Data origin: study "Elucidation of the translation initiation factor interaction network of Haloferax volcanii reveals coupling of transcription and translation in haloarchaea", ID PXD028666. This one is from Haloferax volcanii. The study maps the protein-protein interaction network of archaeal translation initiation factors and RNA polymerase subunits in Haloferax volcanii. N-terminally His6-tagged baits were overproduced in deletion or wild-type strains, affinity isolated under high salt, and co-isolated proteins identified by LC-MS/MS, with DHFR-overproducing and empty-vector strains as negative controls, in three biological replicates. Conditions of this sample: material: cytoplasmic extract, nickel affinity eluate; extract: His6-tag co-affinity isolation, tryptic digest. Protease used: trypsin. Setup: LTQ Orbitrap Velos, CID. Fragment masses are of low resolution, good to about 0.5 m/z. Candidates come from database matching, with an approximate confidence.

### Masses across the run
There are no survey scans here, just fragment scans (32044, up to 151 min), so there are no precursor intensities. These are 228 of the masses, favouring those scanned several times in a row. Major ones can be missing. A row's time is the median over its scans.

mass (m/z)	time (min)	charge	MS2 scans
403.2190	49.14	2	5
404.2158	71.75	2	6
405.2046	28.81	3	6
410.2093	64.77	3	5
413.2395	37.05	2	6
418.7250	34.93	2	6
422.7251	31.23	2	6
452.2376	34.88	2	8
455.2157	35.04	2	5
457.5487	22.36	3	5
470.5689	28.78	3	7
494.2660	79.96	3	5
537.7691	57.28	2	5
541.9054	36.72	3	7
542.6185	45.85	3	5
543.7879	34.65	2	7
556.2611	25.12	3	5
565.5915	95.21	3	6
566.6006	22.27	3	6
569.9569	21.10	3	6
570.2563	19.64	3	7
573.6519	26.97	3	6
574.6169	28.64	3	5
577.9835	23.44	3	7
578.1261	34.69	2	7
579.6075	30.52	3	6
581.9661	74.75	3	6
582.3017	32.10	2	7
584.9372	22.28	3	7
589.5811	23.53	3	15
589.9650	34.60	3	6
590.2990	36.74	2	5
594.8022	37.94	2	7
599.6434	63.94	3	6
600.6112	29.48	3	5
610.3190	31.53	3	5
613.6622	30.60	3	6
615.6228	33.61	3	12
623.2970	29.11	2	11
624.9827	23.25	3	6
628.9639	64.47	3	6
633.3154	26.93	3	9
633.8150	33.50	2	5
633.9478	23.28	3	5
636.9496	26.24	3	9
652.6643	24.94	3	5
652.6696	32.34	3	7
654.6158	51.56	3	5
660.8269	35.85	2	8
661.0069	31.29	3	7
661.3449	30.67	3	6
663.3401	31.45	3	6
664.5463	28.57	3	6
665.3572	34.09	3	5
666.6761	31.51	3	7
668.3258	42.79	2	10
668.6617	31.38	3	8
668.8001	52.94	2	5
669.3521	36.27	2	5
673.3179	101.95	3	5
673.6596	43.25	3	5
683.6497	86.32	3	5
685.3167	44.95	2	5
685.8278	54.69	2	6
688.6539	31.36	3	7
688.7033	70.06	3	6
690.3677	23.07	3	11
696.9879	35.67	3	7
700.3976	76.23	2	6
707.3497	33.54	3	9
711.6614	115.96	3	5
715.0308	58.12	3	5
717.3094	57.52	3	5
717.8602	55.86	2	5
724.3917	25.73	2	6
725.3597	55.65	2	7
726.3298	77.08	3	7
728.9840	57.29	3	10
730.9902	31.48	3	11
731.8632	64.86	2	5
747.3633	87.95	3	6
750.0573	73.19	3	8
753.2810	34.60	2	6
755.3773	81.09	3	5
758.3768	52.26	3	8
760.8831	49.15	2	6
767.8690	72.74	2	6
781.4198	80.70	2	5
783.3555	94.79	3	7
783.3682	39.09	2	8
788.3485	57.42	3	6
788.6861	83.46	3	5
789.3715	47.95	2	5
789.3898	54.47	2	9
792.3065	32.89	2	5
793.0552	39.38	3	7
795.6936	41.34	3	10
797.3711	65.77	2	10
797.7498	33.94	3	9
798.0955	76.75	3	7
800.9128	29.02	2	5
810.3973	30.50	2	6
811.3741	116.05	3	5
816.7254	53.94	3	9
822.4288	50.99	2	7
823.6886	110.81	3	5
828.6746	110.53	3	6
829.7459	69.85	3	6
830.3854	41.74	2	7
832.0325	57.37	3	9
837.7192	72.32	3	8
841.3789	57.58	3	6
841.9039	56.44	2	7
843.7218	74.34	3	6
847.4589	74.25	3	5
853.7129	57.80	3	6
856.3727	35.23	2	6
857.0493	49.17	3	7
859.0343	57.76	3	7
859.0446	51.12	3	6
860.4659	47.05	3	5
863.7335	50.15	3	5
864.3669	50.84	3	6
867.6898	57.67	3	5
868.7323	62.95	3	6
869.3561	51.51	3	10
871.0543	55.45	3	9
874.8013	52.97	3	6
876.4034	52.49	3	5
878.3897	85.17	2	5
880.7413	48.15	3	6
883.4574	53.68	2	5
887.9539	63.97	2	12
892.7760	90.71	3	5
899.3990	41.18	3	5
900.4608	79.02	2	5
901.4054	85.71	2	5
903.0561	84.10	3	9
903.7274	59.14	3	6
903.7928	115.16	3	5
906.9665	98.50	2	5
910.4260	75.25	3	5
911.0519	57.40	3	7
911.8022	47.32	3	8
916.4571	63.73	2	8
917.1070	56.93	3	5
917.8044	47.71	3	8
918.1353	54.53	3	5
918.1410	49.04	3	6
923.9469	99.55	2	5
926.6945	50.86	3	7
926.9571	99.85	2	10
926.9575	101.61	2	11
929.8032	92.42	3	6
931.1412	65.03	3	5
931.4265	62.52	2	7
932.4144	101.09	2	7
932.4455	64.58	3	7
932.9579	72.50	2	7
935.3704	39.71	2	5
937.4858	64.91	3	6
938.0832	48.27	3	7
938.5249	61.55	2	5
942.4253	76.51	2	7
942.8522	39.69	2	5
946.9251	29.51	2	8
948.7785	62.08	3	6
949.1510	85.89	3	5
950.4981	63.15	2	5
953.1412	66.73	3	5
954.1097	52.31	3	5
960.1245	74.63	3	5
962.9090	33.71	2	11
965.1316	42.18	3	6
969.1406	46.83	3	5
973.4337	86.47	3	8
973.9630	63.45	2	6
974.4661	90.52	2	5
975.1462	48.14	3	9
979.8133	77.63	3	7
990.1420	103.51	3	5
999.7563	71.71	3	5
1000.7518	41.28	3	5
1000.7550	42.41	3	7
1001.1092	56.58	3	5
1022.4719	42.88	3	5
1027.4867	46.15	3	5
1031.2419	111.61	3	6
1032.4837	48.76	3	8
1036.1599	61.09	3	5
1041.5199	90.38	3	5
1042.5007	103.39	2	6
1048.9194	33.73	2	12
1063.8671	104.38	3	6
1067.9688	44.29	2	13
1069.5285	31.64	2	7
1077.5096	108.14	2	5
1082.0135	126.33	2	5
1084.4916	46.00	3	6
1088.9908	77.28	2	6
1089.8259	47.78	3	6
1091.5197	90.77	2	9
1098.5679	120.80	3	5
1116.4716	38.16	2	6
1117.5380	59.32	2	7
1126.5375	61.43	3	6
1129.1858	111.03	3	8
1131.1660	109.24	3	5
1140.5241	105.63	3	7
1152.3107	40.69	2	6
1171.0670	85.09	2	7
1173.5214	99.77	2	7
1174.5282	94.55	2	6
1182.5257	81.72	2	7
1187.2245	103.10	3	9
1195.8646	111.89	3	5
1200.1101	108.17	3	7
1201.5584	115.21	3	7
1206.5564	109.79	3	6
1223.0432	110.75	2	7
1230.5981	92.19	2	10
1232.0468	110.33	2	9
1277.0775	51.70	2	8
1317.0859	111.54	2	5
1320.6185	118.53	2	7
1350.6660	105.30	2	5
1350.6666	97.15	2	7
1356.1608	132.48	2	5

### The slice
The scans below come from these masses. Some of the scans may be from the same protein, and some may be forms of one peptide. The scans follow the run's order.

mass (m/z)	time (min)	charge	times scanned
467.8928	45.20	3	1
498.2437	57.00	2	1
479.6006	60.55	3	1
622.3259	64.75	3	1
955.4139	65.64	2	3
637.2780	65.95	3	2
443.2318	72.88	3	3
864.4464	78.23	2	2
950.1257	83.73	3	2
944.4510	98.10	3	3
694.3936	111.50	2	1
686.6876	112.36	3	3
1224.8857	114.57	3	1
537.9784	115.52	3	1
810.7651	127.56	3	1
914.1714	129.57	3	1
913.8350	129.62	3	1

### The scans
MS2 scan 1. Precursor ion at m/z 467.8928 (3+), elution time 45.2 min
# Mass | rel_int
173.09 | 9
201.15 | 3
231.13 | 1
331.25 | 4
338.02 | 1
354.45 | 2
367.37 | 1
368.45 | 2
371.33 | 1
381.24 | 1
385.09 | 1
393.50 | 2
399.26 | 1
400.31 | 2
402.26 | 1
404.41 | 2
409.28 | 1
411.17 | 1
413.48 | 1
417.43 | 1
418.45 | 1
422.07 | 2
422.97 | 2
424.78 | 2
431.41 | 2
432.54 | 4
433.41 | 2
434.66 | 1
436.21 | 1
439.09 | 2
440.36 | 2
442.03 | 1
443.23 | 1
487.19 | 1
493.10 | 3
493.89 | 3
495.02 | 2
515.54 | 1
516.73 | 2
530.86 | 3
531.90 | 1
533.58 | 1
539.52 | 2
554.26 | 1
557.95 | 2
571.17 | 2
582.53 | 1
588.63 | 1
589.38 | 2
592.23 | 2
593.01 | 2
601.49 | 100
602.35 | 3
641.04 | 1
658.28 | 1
Sequence: SISEYDDKAFAR
Estimated confidence: 99%
From: Cobalamin import ATP-binding protein BtuD (FQA18_10455, A0A558GAB9)
Ions assigned: [(173.09, "a2"), (201.15, "b2"), (354.45, "y6²⁺"), (557.95, "y9²⁺"), (601.49, "y10²⁺")]

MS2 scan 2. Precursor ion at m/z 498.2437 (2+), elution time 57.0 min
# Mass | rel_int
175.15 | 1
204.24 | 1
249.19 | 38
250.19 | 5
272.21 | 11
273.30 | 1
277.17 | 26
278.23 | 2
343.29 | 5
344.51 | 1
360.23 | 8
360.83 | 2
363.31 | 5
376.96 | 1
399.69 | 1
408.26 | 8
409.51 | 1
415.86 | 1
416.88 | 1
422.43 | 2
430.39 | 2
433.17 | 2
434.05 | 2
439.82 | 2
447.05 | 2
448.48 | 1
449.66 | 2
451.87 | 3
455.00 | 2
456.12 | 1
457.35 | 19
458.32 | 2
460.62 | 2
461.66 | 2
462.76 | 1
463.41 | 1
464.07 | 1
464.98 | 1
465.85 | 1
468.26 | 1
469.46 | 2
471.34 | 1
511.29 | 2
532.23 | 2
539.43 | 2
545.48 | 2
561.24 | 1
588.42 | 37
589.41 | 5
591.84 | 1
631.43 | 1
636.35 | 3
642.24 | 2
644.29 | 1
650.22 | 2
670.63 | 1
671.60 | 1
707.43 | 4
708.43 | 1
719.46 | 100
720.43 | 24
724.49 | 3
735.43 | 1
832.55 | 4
Sequence: YLMMNAPR
Estimated confidence: 99%
From: ATP phosphoribosyltransferase (hisG, A0A8T5CNS3)
Ions assigned: [(249.19, "a2"), (272.21, "y2"), (277.17, "b2"), (343.29, "y3"), (360.23, "y6²⁺"), (408.26, "b3"), (457.35, "y4"), (458.32, "y4 iso1"), (511.29, "a4"), (588.42, "y5"), (589.41, "y5 iso1"), (636.35, "b5-NH3"), (707.43, "b6-NH3"), (708.43, "b6-NH3 iso1"), (719.46, "y6"), (720.43, "y6 iso1"), (724.49, "b6"), (832.55, "y7")]

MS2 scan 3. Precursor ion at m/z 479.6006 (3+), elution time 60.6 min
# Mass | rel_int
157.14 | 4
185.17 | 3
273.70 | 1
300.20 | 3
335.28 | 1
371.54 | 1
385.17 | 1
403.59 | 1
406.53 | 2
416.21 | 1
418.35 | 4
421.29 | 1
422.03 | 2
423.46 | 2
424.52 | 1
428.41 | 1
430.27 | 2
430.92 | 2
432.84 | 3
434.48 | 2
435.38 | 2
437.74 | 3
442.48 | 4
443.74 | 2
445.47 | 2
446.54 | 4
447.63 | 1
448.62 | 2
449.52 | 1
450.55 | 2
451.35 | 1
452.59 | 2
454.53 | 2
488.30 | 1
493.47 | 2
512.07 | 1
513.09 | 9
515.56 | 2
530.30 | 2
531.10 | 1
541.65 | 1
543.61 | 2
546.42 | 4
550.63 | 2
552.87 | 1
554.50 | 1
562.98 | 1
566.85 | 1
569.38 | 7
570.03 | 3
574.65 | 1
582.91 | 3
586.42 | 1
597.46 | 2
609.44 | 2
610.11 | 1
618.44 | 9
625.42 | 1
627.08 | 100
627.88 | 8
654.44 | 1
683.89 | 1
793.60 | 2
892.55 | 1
Sequence: AIDLAGVEHIRDK
Estimated confidence: 98%
From: Cobalamin import ATP-binding protein BtuD (FQA18_10455, A0A558GAB9)
Ions assigned: [(157.14, "a2"), (185.17, "b2"), (300.20, "b3"), (418.35, "y3"), (513.09, "y9²⁺"), (569.38, "y10²⁺"), (627.08, "y11²⁺")]

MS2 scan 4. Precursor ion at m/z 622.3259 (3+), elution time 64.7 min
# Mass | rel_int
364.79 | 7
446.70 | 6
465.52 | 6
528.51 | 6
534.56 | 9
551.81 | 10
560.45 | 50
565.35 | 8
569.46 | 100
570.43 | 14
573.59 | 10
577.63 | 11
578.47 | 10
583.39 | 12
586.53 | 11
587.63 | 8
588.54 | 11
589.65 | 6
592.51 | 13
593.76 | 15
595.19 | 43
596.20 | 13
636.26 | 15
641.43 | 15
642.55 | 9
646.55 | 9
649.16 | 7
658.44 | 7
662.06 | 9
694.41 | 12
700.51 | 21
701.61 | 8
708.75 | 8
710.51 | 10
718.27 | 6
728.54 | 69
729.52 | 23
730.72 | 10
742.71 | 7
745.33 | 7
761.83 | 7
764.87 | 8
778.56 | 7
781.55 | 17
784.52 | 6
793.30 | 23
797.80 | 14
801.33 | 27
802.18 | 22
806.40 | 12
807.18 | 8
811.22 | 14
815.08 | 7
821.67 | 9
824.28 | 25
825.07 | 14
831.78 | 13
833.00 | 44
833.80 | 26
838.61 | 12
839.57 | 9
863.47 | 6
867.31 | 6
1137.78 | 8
Sequence: SLAKQLSPDSGSVYLDGK
Estimated confidence: 99%
From: Cobalamin import ATP-binding protein BtuD (FQA18_10455, A0A558GAB9)
Ions assigned: [(364.79, "b7²⁺"), (528.51, "b5"), (560.45, "y11-H2O²⁺"), (569.46, "y11²⁺"), (586.53, "b12²⁺"), (595.19, "y5"), (596.20, "y5 iso1"), (636.26, "b13²⁺"), (641.43, "b6"), (694.41, "y6"), (700.51, "a7"), (710.51, "b7-H2O"), (728.54, "b7"), (729.52, "b7 iso1"), (781.55, "y7"), (797.80, "y15²⁺"), (831.78, "b16²⁺"), (833.00, "y16²⁺"), (838.61, "y8"), (1137.78, "y11")]

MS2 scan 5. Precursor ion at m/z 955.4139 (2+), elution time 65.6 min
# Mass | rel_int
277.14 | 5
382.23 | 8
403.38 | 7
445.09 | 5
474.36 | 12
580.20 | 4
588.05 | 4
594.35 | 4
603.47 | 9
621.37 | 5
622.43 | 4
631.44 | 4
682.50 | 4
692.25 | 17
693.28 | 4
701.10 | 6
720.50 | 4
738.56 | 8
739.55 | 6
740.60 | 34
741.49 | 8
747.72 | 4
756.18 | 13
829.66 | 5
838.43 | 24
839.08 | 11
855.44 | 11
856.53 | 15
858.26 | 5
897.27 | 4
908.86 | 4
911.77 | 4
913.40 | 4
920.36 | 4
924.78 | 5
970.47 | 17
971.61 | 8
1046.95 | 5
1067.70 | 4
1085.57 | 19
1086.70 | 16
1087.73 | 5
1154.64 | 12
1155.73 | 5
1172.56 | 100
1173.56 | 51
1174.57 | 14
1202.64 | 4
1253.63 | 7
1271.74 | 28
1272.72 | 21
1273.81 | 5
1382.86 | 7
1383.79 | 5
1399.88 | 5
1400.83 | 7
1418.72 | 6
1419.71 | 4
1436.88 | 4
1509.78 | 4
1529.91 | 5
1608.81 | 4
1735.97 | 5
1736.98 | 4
Sequence: SFFEQVSDDDHEAVER
Estimated confidence: 99%
From: Cobalamin import ATP-binding protein BtuD (FQA18_10455, A0A558GAB9)
Ions assigned: [(382.23, "b3"), (403.38, "y3"), (474.36, "y4"), (603.47, "y5"), (621.37, "b5-H2O"), (720.50, "b6-H2O"), (738.56, "b6"), (740.60, "y6"), (741.49, "y6 iso1"), (756.18, "y13-H2O²⁺"), (838.43, "y7-NH3 or y14²⁺"), (855.44, "y7"), (970.47, "y8"), (971.61, "y8 iso1"), (1085.57, "y9"), (1086.70, "y9 iso1"), (1154.64, "y10-H2O"), (1155.73, "y10-H2O iso1"), (1172.56, "y10"), (1173.56, "y10 iso1"), (1253.63, "y11-H2O"), (1271.74, "y11"), (1272.72, "y11 iso1"), (1399.88, "y12"), (1418.72, "b12-H2O"), (1735.97, "b15"), (1736.98, "b15 iso1")]

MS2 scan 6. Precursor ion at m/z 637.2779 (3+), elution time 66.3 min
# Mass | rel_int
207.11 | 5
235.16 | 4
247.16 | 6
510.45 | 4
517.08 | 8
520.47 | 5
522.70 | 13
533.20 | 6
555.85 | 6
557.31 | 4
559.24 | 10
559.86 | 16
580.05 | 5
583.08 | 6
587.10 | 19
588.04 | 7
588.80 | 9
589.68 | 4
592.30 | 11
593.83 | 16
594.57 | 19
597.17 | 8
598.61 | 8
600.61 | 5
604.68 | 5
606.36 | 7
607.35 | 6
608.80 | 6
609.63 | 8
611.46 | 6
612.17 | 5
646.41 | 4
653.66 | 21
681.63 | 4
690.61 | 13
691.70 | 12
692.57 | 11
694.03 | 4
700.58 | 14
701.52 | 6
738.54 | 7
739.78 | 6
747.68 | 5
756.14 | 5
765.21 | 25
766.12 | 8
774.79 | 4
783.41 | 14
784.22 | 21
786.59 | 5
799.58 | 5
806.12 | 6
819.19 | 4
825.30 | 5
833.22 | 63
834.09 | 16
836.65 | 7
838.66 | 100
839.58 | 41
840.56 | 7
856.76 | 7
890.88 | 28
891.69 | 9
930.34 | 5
Sequence: SFFEQVSDDDHEAVER
Estimated confidence: 90%
From: Cobalamin import ATP-binding protein BtuD (FQA18_10455, A0A558GAB9)
Ions assigned: [(207.11, "a2"), (235.16, "b2"), (587.10, "y10²⁺"), (700.58, "y12²⁺"), (738.54, "b6"), (765.21, "y13²⁺"), (825.30, "b7"), (838.66, "y14²⁺")]

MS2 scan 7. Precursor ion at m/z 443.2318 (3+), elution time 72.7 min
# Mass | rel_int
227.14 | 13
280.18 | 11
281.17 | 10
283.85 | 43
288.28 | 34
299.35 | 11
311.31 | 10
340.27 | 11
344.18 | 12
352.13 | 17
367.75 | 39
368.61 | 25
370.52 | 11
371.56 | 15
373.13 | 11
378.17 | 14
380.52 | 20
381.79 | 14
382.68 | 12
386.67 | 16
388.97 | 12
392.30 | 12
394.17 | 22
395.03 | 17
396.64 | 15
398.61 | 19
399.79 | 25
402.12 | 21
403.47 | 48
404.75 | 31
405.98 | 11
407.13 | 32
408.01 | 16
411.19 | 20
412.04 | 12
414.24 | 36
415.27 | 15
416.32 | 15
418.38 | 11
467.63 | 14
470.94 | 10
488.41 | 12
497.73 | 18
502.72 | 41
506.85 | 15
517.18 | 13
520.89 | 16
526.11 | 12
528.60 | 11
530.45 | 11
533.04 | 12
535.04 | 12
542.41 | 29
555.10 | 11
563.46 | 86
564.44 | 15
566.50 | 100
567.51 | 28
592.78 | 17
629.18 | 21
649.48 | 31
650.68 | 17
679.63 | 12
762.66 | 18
Sequence: AMKNFGIYDLR
Estimated confidence: 99%
From: RNA methyltransferase (G3A49_18370, A0A6C0UWS7)
Ions assigned: [(283.85, "y4²⁺"), (288.28, "y2"), (403.47, "y3"), (520.89, "b9²⁺"), (563.46, "y9²⁺"), (566.50, "y4"), (567.51, "y4 iso1"), (629.18, "y10²⁺"), (649.48, "b6"), (650.68, "b6 iso1"), (679.63, "y5"), (762.66, "b7")]

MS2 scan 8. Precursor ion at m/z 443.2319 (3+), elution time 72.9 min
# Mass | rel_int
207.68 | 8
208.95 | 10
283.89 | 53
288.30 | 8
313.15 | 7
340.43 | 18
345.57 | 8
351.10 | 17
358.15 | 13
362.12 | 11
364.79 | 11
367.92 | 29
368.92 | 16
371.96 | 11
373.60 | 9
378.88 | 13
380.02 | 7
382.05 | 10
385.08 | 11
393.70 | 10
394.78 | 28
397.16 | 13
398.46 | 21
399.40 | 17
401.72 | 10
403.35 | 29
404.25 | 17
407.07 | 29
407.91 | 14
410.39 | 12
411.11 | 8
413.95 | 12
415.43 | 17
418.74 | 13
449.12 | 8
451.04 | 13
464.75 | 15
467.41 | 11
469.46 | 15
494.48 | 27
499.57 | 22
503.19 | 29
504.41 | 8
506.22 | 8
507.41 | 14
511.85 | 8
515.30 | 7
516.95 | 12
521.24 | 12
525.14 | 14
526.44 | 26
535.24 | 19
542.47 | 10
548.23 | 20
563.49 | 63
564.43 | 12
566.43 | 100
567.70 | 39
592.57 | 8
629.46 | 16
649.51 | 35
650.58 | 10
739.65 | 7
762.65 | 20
Same precursor as scan 7 and at about the same time. Shared peaks include scan 7's b6, b7, y2, y3, y4, y4²⁺ and y9²⁺.
Sequence: AMKNFGIYDLR
Estimated confidence: 99%
From: RNA methyltransferase (G3A49_18370, A0A6C0UWS7)
Ions assigned: [(283.89, "y4²⁺"), (288.30, "y2"), (313.15, "b3-H2O"), (340.43, "y5²⁺"), (382.05, "b7²⁺"), (403.35, "y3"), (499.57, "y8²⁺"), (511.85, "b9-H2O²⁺"), (563.49, "y9²⁺"), (566.43, "y4"), (592.57, "b5"), (649.51, "b6"), (650.58, "b6 iso1"), (762.65, "b7")]

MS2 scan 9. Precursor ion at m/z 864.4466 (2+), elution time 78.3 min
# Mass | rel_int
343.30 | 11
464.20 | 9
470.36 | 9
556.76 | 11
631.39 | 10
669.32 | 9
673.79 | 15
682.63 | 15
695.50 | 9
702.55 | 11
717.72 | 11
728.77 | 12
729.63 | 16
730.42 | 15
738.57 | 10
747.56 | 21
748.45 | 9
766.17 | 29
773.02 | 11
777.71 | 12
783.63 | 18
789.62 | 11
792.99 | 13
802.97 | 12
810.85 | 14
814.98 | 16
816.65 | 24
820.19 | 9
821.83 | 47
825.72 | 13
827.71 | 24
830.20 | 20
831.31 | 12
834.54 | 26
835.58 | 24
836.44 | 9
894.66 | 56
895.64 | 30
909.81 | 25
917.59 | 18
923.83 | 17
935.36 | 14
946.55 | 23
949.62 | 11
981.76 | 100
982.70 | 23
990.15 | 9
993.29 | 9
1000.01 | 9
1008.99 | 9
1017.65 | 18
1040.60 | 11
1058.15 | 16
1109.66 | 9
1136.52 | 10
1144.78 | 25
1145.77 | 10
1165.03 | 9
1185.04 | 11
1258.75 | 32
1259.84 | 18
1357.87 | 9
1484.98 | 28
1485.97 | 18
Sequence: VEAAVNYSPDPEIVPK
Estimated confidence: 99%
From: Cobalamin import ATP-binding protein BtuD (FQA18_10455, A0A558GAB9)
Ions assigned: [(343.30, "y3 or a4"), (470.36, "b5"), (682.63, "y6"), (747.56, "b7"), (748.45, "b7 iso1"), (816.65, "b8-H2O"), (834.54, "b8"), (894.66, "y8"), (895.64, "y8 iso1"), (981.76, "y9"), (982.70, "y9 iso1"), (1144.78, "y10"), (1145.77, "y10 iso1"), (1258.75, "y11"), (1259.84, "y11 iso1"), (1357.87, "y12"), (1484.98, "b14"), (1485.97, "b14 iso1")]

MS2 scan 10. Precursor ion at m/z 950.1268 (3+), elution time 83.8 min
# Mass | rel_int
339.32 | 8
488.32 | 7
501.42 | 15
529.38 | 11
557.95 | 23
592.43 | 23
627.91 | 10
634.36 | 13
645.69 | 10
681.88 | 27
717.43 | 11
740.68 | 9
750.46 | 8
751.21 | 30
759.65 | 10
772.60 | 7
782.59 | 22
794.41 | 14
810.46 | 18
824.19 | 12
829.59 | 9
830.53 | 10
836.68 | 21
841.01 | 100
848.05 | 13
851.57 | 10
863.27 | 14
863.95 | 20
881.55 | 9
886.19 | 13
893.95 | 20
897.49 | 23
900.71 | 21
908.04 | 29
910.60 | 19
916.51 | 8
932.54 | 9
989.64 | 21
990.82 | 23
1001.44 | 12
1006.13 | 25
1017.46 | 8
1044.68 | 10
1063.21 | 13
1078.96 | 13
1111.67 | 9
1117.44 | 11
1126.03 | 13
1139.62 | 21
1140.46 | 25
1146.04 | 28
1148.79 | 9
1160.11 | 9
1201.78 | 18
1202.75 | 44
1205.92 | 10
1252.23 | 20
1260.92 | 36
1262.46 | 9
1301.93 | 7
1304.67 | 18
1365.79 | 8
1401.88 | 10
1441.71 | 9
Sequence: QLSPDSGSVYLDGKSISEYDDKAFAR
Estimated confidence: 99%
From: Cobalamin import ATP-binding protein BtuD (FQA18_10455, A0A558GAB9)
Ions assigned: [(557.95, "y9²⁺"), (592.43, "y5"), (772.60, "b8"), (841.01, "y23³⁺"), (851.57, "y15²⁺"), (908.04, "y16²⁺"), (932.54, "b18²⁺"), (989.64, "y17²⁺"), (1017.46, "b10-NH3"), (1201.78, "y10"), (1260.92, "y23²⁺"), (1262.46, "b12"), (1301.93, "b24²⁺"), (1401.88, "y12")]

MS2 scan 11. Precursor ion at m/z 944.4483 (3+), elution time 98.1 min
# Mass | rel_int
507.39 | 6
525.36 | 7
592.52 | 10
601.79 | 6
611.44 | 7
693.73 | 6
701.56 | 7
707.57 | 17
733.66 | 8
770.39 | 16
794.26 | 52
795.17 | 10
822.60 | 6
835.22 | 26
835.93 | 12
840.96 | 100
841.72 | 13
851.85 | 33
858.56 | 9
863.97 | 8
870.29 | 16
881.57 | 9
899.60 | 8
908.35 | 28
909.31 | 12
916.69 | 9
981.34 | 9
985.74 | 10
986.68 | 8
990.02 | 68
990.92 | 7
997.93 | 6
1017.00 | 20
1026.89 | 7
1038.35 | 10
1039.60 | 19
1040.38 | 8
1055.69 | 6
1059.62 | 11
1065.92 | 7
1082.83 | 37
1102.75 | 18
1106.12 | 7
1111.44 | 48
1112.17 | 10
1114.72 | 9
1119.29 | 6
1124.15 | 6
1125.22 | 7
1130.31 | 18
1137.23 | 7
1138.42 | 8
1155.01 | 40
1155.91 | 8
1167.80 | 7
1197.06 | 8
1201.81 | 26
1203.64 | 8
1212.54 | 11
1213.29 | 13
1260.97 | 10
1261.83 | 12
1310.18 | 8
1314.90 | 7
Relative to scan 10, this peptide measures about 17.04 Da lighter. Recurring here: scan 10's y5, y10, y15²⁺, y16²⁺, y23²⁺ and y23³⁺.
Sequence: [Gln->pyro-Glu]-QLSPDSGSVYLDGKSISEYDDKAFAR
Estimated confidence: 99%
From: Cobalamin import ATP-binding protein BtuD (FQA18_10455, A0A558GAB9)
Ions assigned: [(507.39, "b5-NH3"), (592.52, "y5"), (611.44, "b6"), (701.56, "y12²⁺"), (707.57, "y6"), (770.39, "y21³⁺"), (794.26, "y14²⁺"), (822.60, "y7"), (840.96, "y23³⁺"), (851.85, "y15²⁺"), (908.35, "y16²⁺"), (985.74, "y8"), (986.68, "y8 iso1"), (1082.83, "y19²⁺"), (1111.44, "y20²⁺"), (1114.72, "y9"), (1155.01, "y21²⁺"), (1201.81, "y10"), (1212.54, "y22²⁺"), (1260.97, "y23²⁺"), (1314.90, "y11")]

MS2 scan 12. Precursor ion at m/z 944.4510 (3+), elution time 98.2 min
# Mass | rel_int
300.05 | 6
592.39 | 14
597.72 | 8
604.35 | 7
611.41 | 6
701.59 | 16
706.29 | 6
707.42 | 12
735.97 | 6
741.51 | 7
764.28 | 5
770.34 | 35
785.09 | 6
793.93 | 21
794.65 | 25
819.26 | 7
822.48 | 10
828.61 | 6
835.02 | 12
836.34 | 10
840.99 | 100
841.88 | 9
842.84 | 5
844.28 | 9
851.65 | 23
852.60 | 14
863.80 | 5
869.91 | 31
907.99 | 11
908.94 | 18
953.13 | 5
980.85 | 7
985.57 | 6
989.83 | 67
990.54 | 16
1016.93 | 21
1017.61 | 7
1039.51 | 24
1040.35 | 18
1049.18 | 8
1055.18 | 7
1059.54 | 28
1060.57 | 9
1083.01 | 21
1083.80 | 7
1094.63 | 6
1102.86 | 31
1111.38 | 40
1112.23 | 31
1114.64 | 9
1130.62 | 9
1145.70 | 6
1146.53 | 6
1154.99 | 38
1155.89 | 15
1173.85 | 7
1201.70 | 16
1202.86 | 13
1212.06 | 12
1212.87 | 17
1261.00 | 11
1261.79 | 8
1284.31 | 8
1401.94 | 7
The same precursor as scan 11 and at about the same time. Recurring here: scan 11's y16²⁺, y19²⁺, y20²⁺, y21²⁺, y21³⁺, y22²⁺, y23²⁺ and y23³⁺.
Sequence: [Gln->pyro-Glu]-QLSPDSGSVYLDGKSISEYDDKAFAR
Estimated confidence: 99%
From: Cobalamin import ATP-binding protein BtuD (FQA18_10455, A0A558GAB9)
Ions assigned: [(592.39, "y5"), (611.41, "b6"), (701.59, "y12²⁺"), (707.42, "y6"), (770.34, "y21³⁺"), (785.09, "y14-H2O²⁺"), (793.93, "y14²⁺"), (822.48, "y7"), (836.34, "b9-H2O"), (840.99, "y23³⁺"), (851.65, "y15²⁺"), (869.91, "y24³⁺"), (907.99, "y16²⁺"), (985.57, "y8"), (989.83, "y17²⁺"), (1017.61, "b10"), (1039.51, "y18²⁺"), (1083.01, "y19²⁺"), (1111.38, "y20²⁺"), (1114.64, "y9"), (1130.62, "b11"), (1145.70, "y21-H2O²⁺"), (1154.99, "y21²⁺"), (1201.70, "y10"), (1202.86, "y10 iso1"), (1212.06, "y22²⁺"), (1261.00, "y23²⁺")]

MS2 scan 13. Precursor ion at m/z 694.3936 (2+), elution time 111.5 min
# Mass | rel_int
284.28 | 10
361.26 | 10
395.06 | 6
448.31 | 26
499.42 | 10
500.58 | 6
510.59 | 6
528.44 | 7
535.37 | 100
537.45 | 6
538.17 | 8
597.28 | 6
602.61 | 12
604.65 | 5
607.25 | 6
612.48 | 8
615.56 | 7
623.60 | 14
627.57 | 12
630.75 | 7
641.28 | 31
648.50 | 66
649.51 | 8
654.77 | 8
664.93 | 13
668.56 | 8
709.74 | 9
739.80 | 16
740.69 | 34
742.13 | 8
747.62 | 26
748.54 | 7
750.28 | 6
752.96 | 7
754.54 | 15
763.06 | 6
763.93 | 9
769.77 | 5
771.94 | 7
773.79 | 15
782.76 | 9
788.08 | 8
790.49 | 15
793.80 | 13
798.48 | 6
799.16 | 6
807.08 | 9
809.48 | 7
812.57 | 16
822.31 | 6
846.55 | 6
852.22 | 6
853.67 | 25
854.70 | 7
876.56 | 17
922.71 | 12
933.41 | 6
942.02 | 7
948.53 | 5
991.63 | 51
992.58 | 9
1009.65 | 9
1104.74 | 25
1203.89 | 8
Sequence: LAVIDEVLSSSVR
Estimated confidence: 99%
From: ATP phosphoribosyltransferase (hisG, A0A8T5CNS3)
Ions assigned: [(284.28, "b3"), (361.26, "y3"), (448.31, "y4"), (535.37, "y5"), (602.61, "y11²⁺"), (641.28, "b6"), (648.50, "y6"), (649.51, "y6 iso1"), (740.69, "b7"), (747.62, "y7"), (748.54, "y7 iso1"), (853.67, "b8"), (854.70, "b8 iso1"), (876.56, "y8"), (922.71, "b9-H2O"), (991.63, "y9"), (992.58, "y9 iso1"), (1009.65, "b10-H2O"), (1104.74, "y10"), (1203.89, "y11")]

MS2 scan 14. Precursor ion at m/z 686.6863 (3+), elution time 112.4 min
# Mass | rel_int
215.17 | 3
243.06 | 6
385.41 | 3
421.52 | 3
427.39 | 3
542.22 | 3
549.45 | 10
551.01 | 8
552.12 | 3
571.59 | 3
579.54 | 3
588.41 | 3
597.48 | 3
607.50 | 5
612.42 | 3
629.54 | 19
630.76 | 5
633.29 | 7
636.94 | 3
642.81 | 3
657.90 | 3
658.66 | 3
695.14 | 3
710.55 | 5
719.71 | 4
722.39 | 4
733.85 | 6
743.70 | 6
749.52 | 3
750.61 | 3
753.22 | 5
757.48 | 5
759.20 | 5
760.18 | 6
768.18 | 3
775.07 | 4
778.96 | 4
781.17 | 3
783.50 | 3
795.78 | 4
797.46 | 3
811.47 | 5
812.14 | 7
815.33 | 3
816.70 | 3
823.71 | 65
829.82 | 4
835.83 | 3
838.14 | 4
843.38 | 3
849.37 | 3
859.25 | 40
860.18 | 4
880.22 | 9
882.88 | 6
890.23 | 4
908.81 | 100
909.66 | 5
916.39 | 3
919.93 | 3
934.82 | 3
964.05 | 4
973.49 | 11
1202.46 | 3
Sequence: IEVAPEELDRALDADFVR
Estimated confidence: 95%
From: ATP-dependent sacrificial sulfur transferase LarE (larE, A0A6C0UR34)
Ions assigned: [(215.17, "a2"), (243.06, "b2"), (549.45, "y14³⁺"), (612.42, "b11²⁺"), (710.55, "y12²⁺"), (722.39, "y6"), (775.07, "y13²⁺"), (823.71, "y14²⁺"), (859.25, "y15²⁺"), (908.81, "y16²⁺")]

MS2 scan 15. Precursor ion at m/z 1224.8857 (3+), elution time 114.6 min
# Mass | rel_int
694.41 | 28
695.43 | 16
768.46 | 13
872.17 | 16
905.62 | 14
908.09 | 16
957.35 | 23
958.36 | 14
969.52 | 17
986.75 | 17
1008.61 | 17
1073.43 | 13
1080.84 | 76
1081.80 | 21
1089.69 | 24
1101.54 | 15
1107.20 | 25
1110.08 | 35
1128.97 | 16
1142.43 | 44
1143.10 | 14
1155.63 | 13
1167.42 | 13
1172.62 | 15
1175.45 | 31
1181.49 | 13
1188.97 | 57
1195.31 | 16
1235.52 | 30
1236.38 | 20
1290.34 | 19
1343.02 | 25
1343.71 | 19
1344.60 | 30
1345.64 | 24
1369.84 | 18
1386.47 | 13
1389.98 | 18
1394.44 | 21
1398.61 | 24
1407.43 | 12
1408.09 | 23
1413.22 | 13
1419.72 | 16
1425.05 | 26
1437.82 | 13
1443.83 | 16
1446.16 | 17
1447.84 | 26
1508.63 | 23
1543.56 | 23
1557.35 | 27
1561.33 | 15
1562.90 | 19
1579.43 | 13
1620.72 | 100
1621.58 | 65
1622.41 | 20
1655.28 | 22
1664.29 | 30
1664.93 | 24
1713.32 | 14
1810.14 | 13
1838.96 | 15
Sequence: TGSVSPGAEAETDADAGDDDLLVDDVFAQDYPMRK as its M+2 isotope
Estimated confidence: 45%
Competing matches: TGSVSPGAEAETDADAGDDDLLVDDVFAQ[Deamidated]DYPMRK as its M+1 isotope 40%
From: ATP-dependent sacrificial sulfur transferase LarE (larE, A0A6C0UR34)
Ions assigned for the first candidate: [(694.41, "y5"), (695.43, "y5 iso1"), (905.62, "y15²⁺"), (1008.61, "y8"), (1080.84, "y30³⁺"), (1142.43, "y20²⁺ or b24-H2O²⁺"), (1155.63, "y9"), (1235.52, "y22²⁺"), (1343.02, "y24²⁺"), (1369.84, "y11"), (1408.09, "y25²⁺"), (1543.56, "y28²⁺"), (1620.72, "y30²⁺"), (1713.32, "y32²⁺"), (1810.14, "y15")]

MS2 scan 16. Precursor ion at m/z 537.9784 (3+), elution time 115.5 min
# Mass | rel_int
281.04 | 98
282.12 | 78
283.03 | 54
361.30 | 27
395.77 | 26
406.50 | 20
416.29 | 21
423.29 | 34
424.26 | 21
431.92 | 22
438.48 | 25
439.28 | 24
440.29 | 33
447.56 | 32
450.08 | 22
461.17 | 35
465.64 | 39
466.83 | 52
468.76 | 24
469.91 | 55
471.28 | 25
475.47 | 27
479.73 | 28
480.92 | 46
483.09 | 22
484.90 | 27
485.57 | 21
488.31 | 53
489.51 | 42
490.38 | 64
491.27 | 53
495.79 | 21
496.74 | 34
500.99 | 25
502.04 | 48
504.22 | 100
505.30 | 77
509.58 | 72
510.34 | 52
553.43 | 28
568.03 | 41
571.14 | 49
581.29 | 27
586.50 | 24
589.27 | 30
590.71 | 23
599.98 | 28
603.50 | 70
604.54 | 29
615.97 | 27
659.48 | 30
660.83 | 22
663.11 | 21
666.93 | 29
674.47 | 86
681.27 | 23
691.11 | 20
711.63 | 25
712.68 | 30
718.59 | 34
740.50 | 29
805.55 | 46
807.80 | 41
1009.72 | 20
Sequence: PKVQQLLMALESVR
Estimated confidence: 85%
Competing matches: something else 15%
From: ATP phosphoribosyltransferase (hisG, A0A8T5CNS3)
Ions assigned: [(361.30, "y3"), (469.91, "b8²⁺"), (490.38, "y4"), (603.50, "y5"), (604.54, "y5 iso1"), (674.47, "y6"), (805.55, "y7"), (1009.72, "b9")]

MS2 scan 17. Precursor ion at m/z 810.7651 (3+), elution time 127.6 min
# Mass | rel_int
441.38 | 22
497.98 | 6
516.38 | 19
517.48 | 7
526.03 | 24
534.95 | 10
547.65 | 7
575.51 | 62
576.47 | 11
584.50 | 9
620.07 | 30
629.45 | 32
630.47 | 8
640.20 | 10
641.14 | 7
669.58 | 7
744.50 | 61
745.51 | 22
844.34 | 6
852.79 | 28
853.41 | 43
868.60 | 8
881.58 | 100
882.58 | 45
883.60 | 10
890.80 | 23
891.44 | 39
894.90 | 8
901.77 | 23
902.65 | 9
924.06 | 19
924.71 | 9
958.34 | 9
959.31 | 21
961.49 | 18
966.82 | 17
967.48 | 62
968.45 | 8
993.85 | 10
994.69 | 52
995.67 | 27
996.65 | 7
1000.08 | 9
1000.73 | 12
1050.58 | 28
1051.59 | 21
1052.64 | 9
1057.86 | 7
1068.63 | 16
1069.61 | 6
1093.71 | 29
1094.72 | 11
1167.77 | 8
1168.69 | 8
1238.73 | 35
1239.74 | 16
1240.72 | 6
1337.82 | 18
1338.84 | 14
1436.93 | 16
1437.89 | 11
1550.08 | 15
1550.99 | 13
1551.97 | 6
Sequence: [Gln->pyro-Glu]-QLNEERDVTVAVVLHDIAQAAR
Estimated confidence: 99%
From: Cobalamin import ATP-binding protein BtuD (FQA18_10455, A0A558GAB9)
Ions assigned: [(441.38, "y8²⁺"), (497.98, "y9²⁺"), (516.38, "y5"), (517.48, "y5 iso1"), (534.95, "b9²⁺"), (547.65, "y10²⁺"), (584.50, "b10²⁺"), (620.07, "b11²⁺"), (629.45, "y6"), (630.47, "y6 iso1"), (669.58, "b12²⁺"), (744.50, "y7"), (745.51, "y7 iso1"), (844.34, "b15²⁺"), (868.60, "b7"), (881.58, "y8"), (882.58, "y8 iso1"), (901.77, "b16²⁺"), (958.34, "b17²⁺"), (967.48, "b8"), (968.45, "b8 iso1"), (993.85, "b18²⁺"), (994.69, "y9"), (995.67, "y9 iso1"), (1050.58, "b9-H2O"), (1057.86, "b19²⁺"), (1068.63, "b9"), (1069.61, "b9 iso1"), (1093.71, "y10"), (1094.72, "y10 iso1"), (1167.77, "b10"), (1238.73, "b11"), (1239.74, "b11 iso1"), (1337.82, "b12"), (1338.84, "b12 iso1"), (1436.93, "b13"), (1437.89, "b13 iso1")]

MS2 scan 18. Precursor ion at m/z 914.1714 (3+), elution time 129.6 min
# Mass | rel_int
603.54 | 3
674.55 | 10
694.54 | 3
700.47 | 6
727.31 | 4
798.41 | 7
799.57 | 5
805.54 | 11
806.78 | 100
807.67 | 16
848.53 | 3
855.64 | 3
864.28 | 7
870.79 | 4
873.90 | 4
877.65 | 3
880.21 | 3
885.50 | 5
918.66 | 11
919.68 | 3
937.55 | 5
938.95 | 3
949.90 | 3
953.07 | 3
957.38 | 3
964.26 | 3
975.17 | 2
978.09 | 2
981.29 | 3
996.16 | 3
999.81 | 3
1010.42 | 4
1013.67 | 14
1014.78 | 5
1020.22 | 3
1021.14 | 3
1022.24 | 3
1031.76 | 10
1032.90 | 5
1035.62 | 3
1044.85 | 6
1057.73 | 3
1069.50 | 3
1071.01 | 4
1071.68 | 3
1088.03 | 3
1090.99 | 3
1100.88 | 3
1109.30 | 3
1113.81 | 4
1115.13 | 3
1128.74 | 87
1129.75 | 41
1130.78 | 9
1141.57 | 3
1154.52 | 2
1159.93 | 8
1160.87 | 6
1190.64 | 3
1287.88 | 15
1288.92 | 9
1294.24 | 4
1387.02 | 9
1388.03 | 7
Sequence: LFARPDVVDDPKVQQLLMALESVR as its M+1 isotope
Estimated confidence: 55%
Competing matches: LFARPDVVDDPKVQ[Deamidated]QLLMALESVR 25%; LFARPDVVDDPKVQQ[Deamidated]LLMALESVR 20%
From: ATP phosphoribosyltransferase (hisG, A0A8T5CNS3)
Ions assigned for the first candidate: [(603.54, "y5"), (674.55, "y6"), (700.47, "b6"), (805.54, "y7"), (806.78, "y14²⁺"), (864.28, "y15²⁺"), (918.66, "y8"), (919.68, "y8 iso1"), (1013.67, "b9"), (1031.76, "y9"), (1032.90, "y9 iso1"), (1128.74, "b10"), (1129.75, "b10 iso1"), (1159.93, "y10"), (1160.87, "y10 iso1"), (1287.88, "y11"), (1288.92, "y11 iso1"), (1387.02, "y12"), (1388.03, "y12 iso1")]

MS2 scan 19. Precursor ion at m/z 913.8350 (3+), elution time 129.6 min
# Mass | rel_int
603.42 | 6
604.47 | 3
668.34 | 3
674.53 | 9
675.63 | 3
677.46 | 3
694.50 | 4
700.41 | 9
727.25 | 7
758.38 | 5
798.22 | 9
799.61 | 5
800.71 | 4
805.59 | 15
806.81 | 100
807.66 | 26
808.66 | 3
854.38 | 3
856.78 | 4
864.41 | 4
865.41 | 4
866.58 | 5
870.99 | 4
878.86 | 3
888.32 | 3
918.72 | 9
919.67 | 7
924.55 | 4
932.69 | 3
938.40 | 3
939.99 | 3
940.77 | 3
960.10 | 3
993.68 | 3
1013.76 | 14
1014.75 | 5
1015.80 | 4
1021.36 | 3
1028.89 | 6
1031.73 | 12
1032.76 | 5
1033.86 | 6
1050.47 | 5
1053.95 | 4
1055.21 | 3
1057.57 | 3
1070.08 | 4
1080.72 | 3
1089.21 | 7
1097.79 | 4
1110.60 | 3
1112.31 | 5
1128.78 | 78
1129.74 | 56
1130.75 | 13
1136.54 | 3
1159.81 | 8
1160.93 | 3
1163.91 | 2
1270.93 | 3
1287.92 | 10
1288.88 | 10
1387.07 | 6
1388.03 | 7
Against scan 16, the neutral mass is about 1127.57 Da heavier. Shared peaks include that scan's y5, y6 and y7. Shifted by that mass, divided by the ion's charge: scan 16's b8²⁺ to 1033.86 (b18²⁺ here).
Sequence: LFARPDVVDDPKVQQLLMALESVR
Estimated confidence: 99%
From: ATP phosphoribosyltransferase (hisG, A0A8T5CNS3)
Ions assigned: [(603.42, "y5"), (674.53, "y6"), (675.63, "y6 iso1"), (700.41, "b6"), (727.25, "b13²⁺"), (799.61, "b7"), (805.59, "y7"), (806.81, "y14²⁺"), (918.72, "y8"), (1013.76, "b9 or y9-H2O"), (1031.73, "y9"), (1032.76, "y9 iso1"), (1033.86, "b18²⁺"), (1128.78, "b10"), (1129.74, "b10 iso1"), (1159.81, "y10"), (1160.93, "y10 iso1"), (1287.92, "y11"), (1288.88, "y11 iso1"), (1387.07, "y12"), (1388.03, "y12 iso1")]

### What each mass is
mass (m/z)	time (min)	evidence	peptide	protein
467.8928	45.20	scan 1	SISEYDDKAFAR	Cobalamin import ATP-binding protein BtuD (A0A558GAB9)
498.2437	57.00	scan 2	YLMMNAPR	hisG
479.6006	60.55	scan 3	AIDLAGVEHIRDK	Cobalamin import ATP-binding protein BtuD (A0A558GAB9)
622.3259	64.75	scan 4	SLAKQLSPDSGSVYLDGK	Cobalamin import ATP-binding protein BtuD (A0A558GAB9)
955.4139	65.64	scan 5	SFFEQVSDDDHEAVER	Cobalamin import ATP-binding protein BtuD (A0A558GAB9)
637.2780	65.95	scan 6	SFFEQVSDDDHEAVER	Cobalamin import ATP-binding protein BtuD (A0A558GAB9)
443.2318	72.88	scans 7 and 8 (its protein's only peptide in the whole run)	AMKNFGIYDLR	RNA methyltransferase (A0A6C0UWS7) (rests on one peptide)
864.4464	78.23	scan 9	VEAAVNYSPDPEIVPK	Cobalamin import ATP-binding protein BtuD (A0A558GAB9)
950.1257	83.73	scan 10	QLSPDSGSVYLDGKSISEYDDKAFAR	Cobalamin import ATP-binding protein BtuD (A0A558GAB9)
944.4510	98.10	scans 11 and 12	[Gln->pyro-Glu]-QLSPDSGSVYLDGKSISEYDDKAFAR	Cobalamin import ATP-binding protein BtuD (A0A558GAB9)
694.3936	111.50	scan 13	LAVIDEVLSSSVR	hisG
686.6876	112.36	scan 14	IEVAPEELDRALDADFVR	larE
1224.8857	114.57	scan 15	TGSVSPGAEAETDADAGDDDLLVDDVFAQDYPMRK as its M+2 isotope (uncertain)	larE
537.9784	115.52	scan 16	PKVQQLLMALESVR	hisG
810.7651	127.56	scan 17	[Gln->pyro-Glu]-QLNEERDVTVAVVLHDIAQAAR	Cobalamin import ATP-binding protein BtuD (A0A558GAB9)
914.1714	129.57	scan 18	LFARPDVVDDPKVQQLLMALESVR as its M+1 isotope (uncertain)	hisG
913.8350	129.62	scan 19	LFARPDVVDDPKVQQLLMALESVR	hisG

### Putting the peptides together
- Scans 1, 3, 4, 5, 6, 9, 10, 11, 12 and 17: 7 peptides of Cobalamin import ATP-binding protein BtuD (FQA18_10455, A0A558GAB9). These scans cover residues 84-113, 143-171, 220-241 and 275-290 of its 293 residues.
- Scans 2, 13, 16, 18 and 19: 4 peptides of ATP phosphoribosyltransferase (hisG, A0A8T5CNS3). These scans cover residues 168-204 and 211-218 of its 281 residues.
- Scans 14 and 15: 2 peptides of ATP-dependent sacrificial sulfur transferase LarE (larE, A0A6C0UR34). These scans cover residues 224-241 and 264-298 of its 298 residues.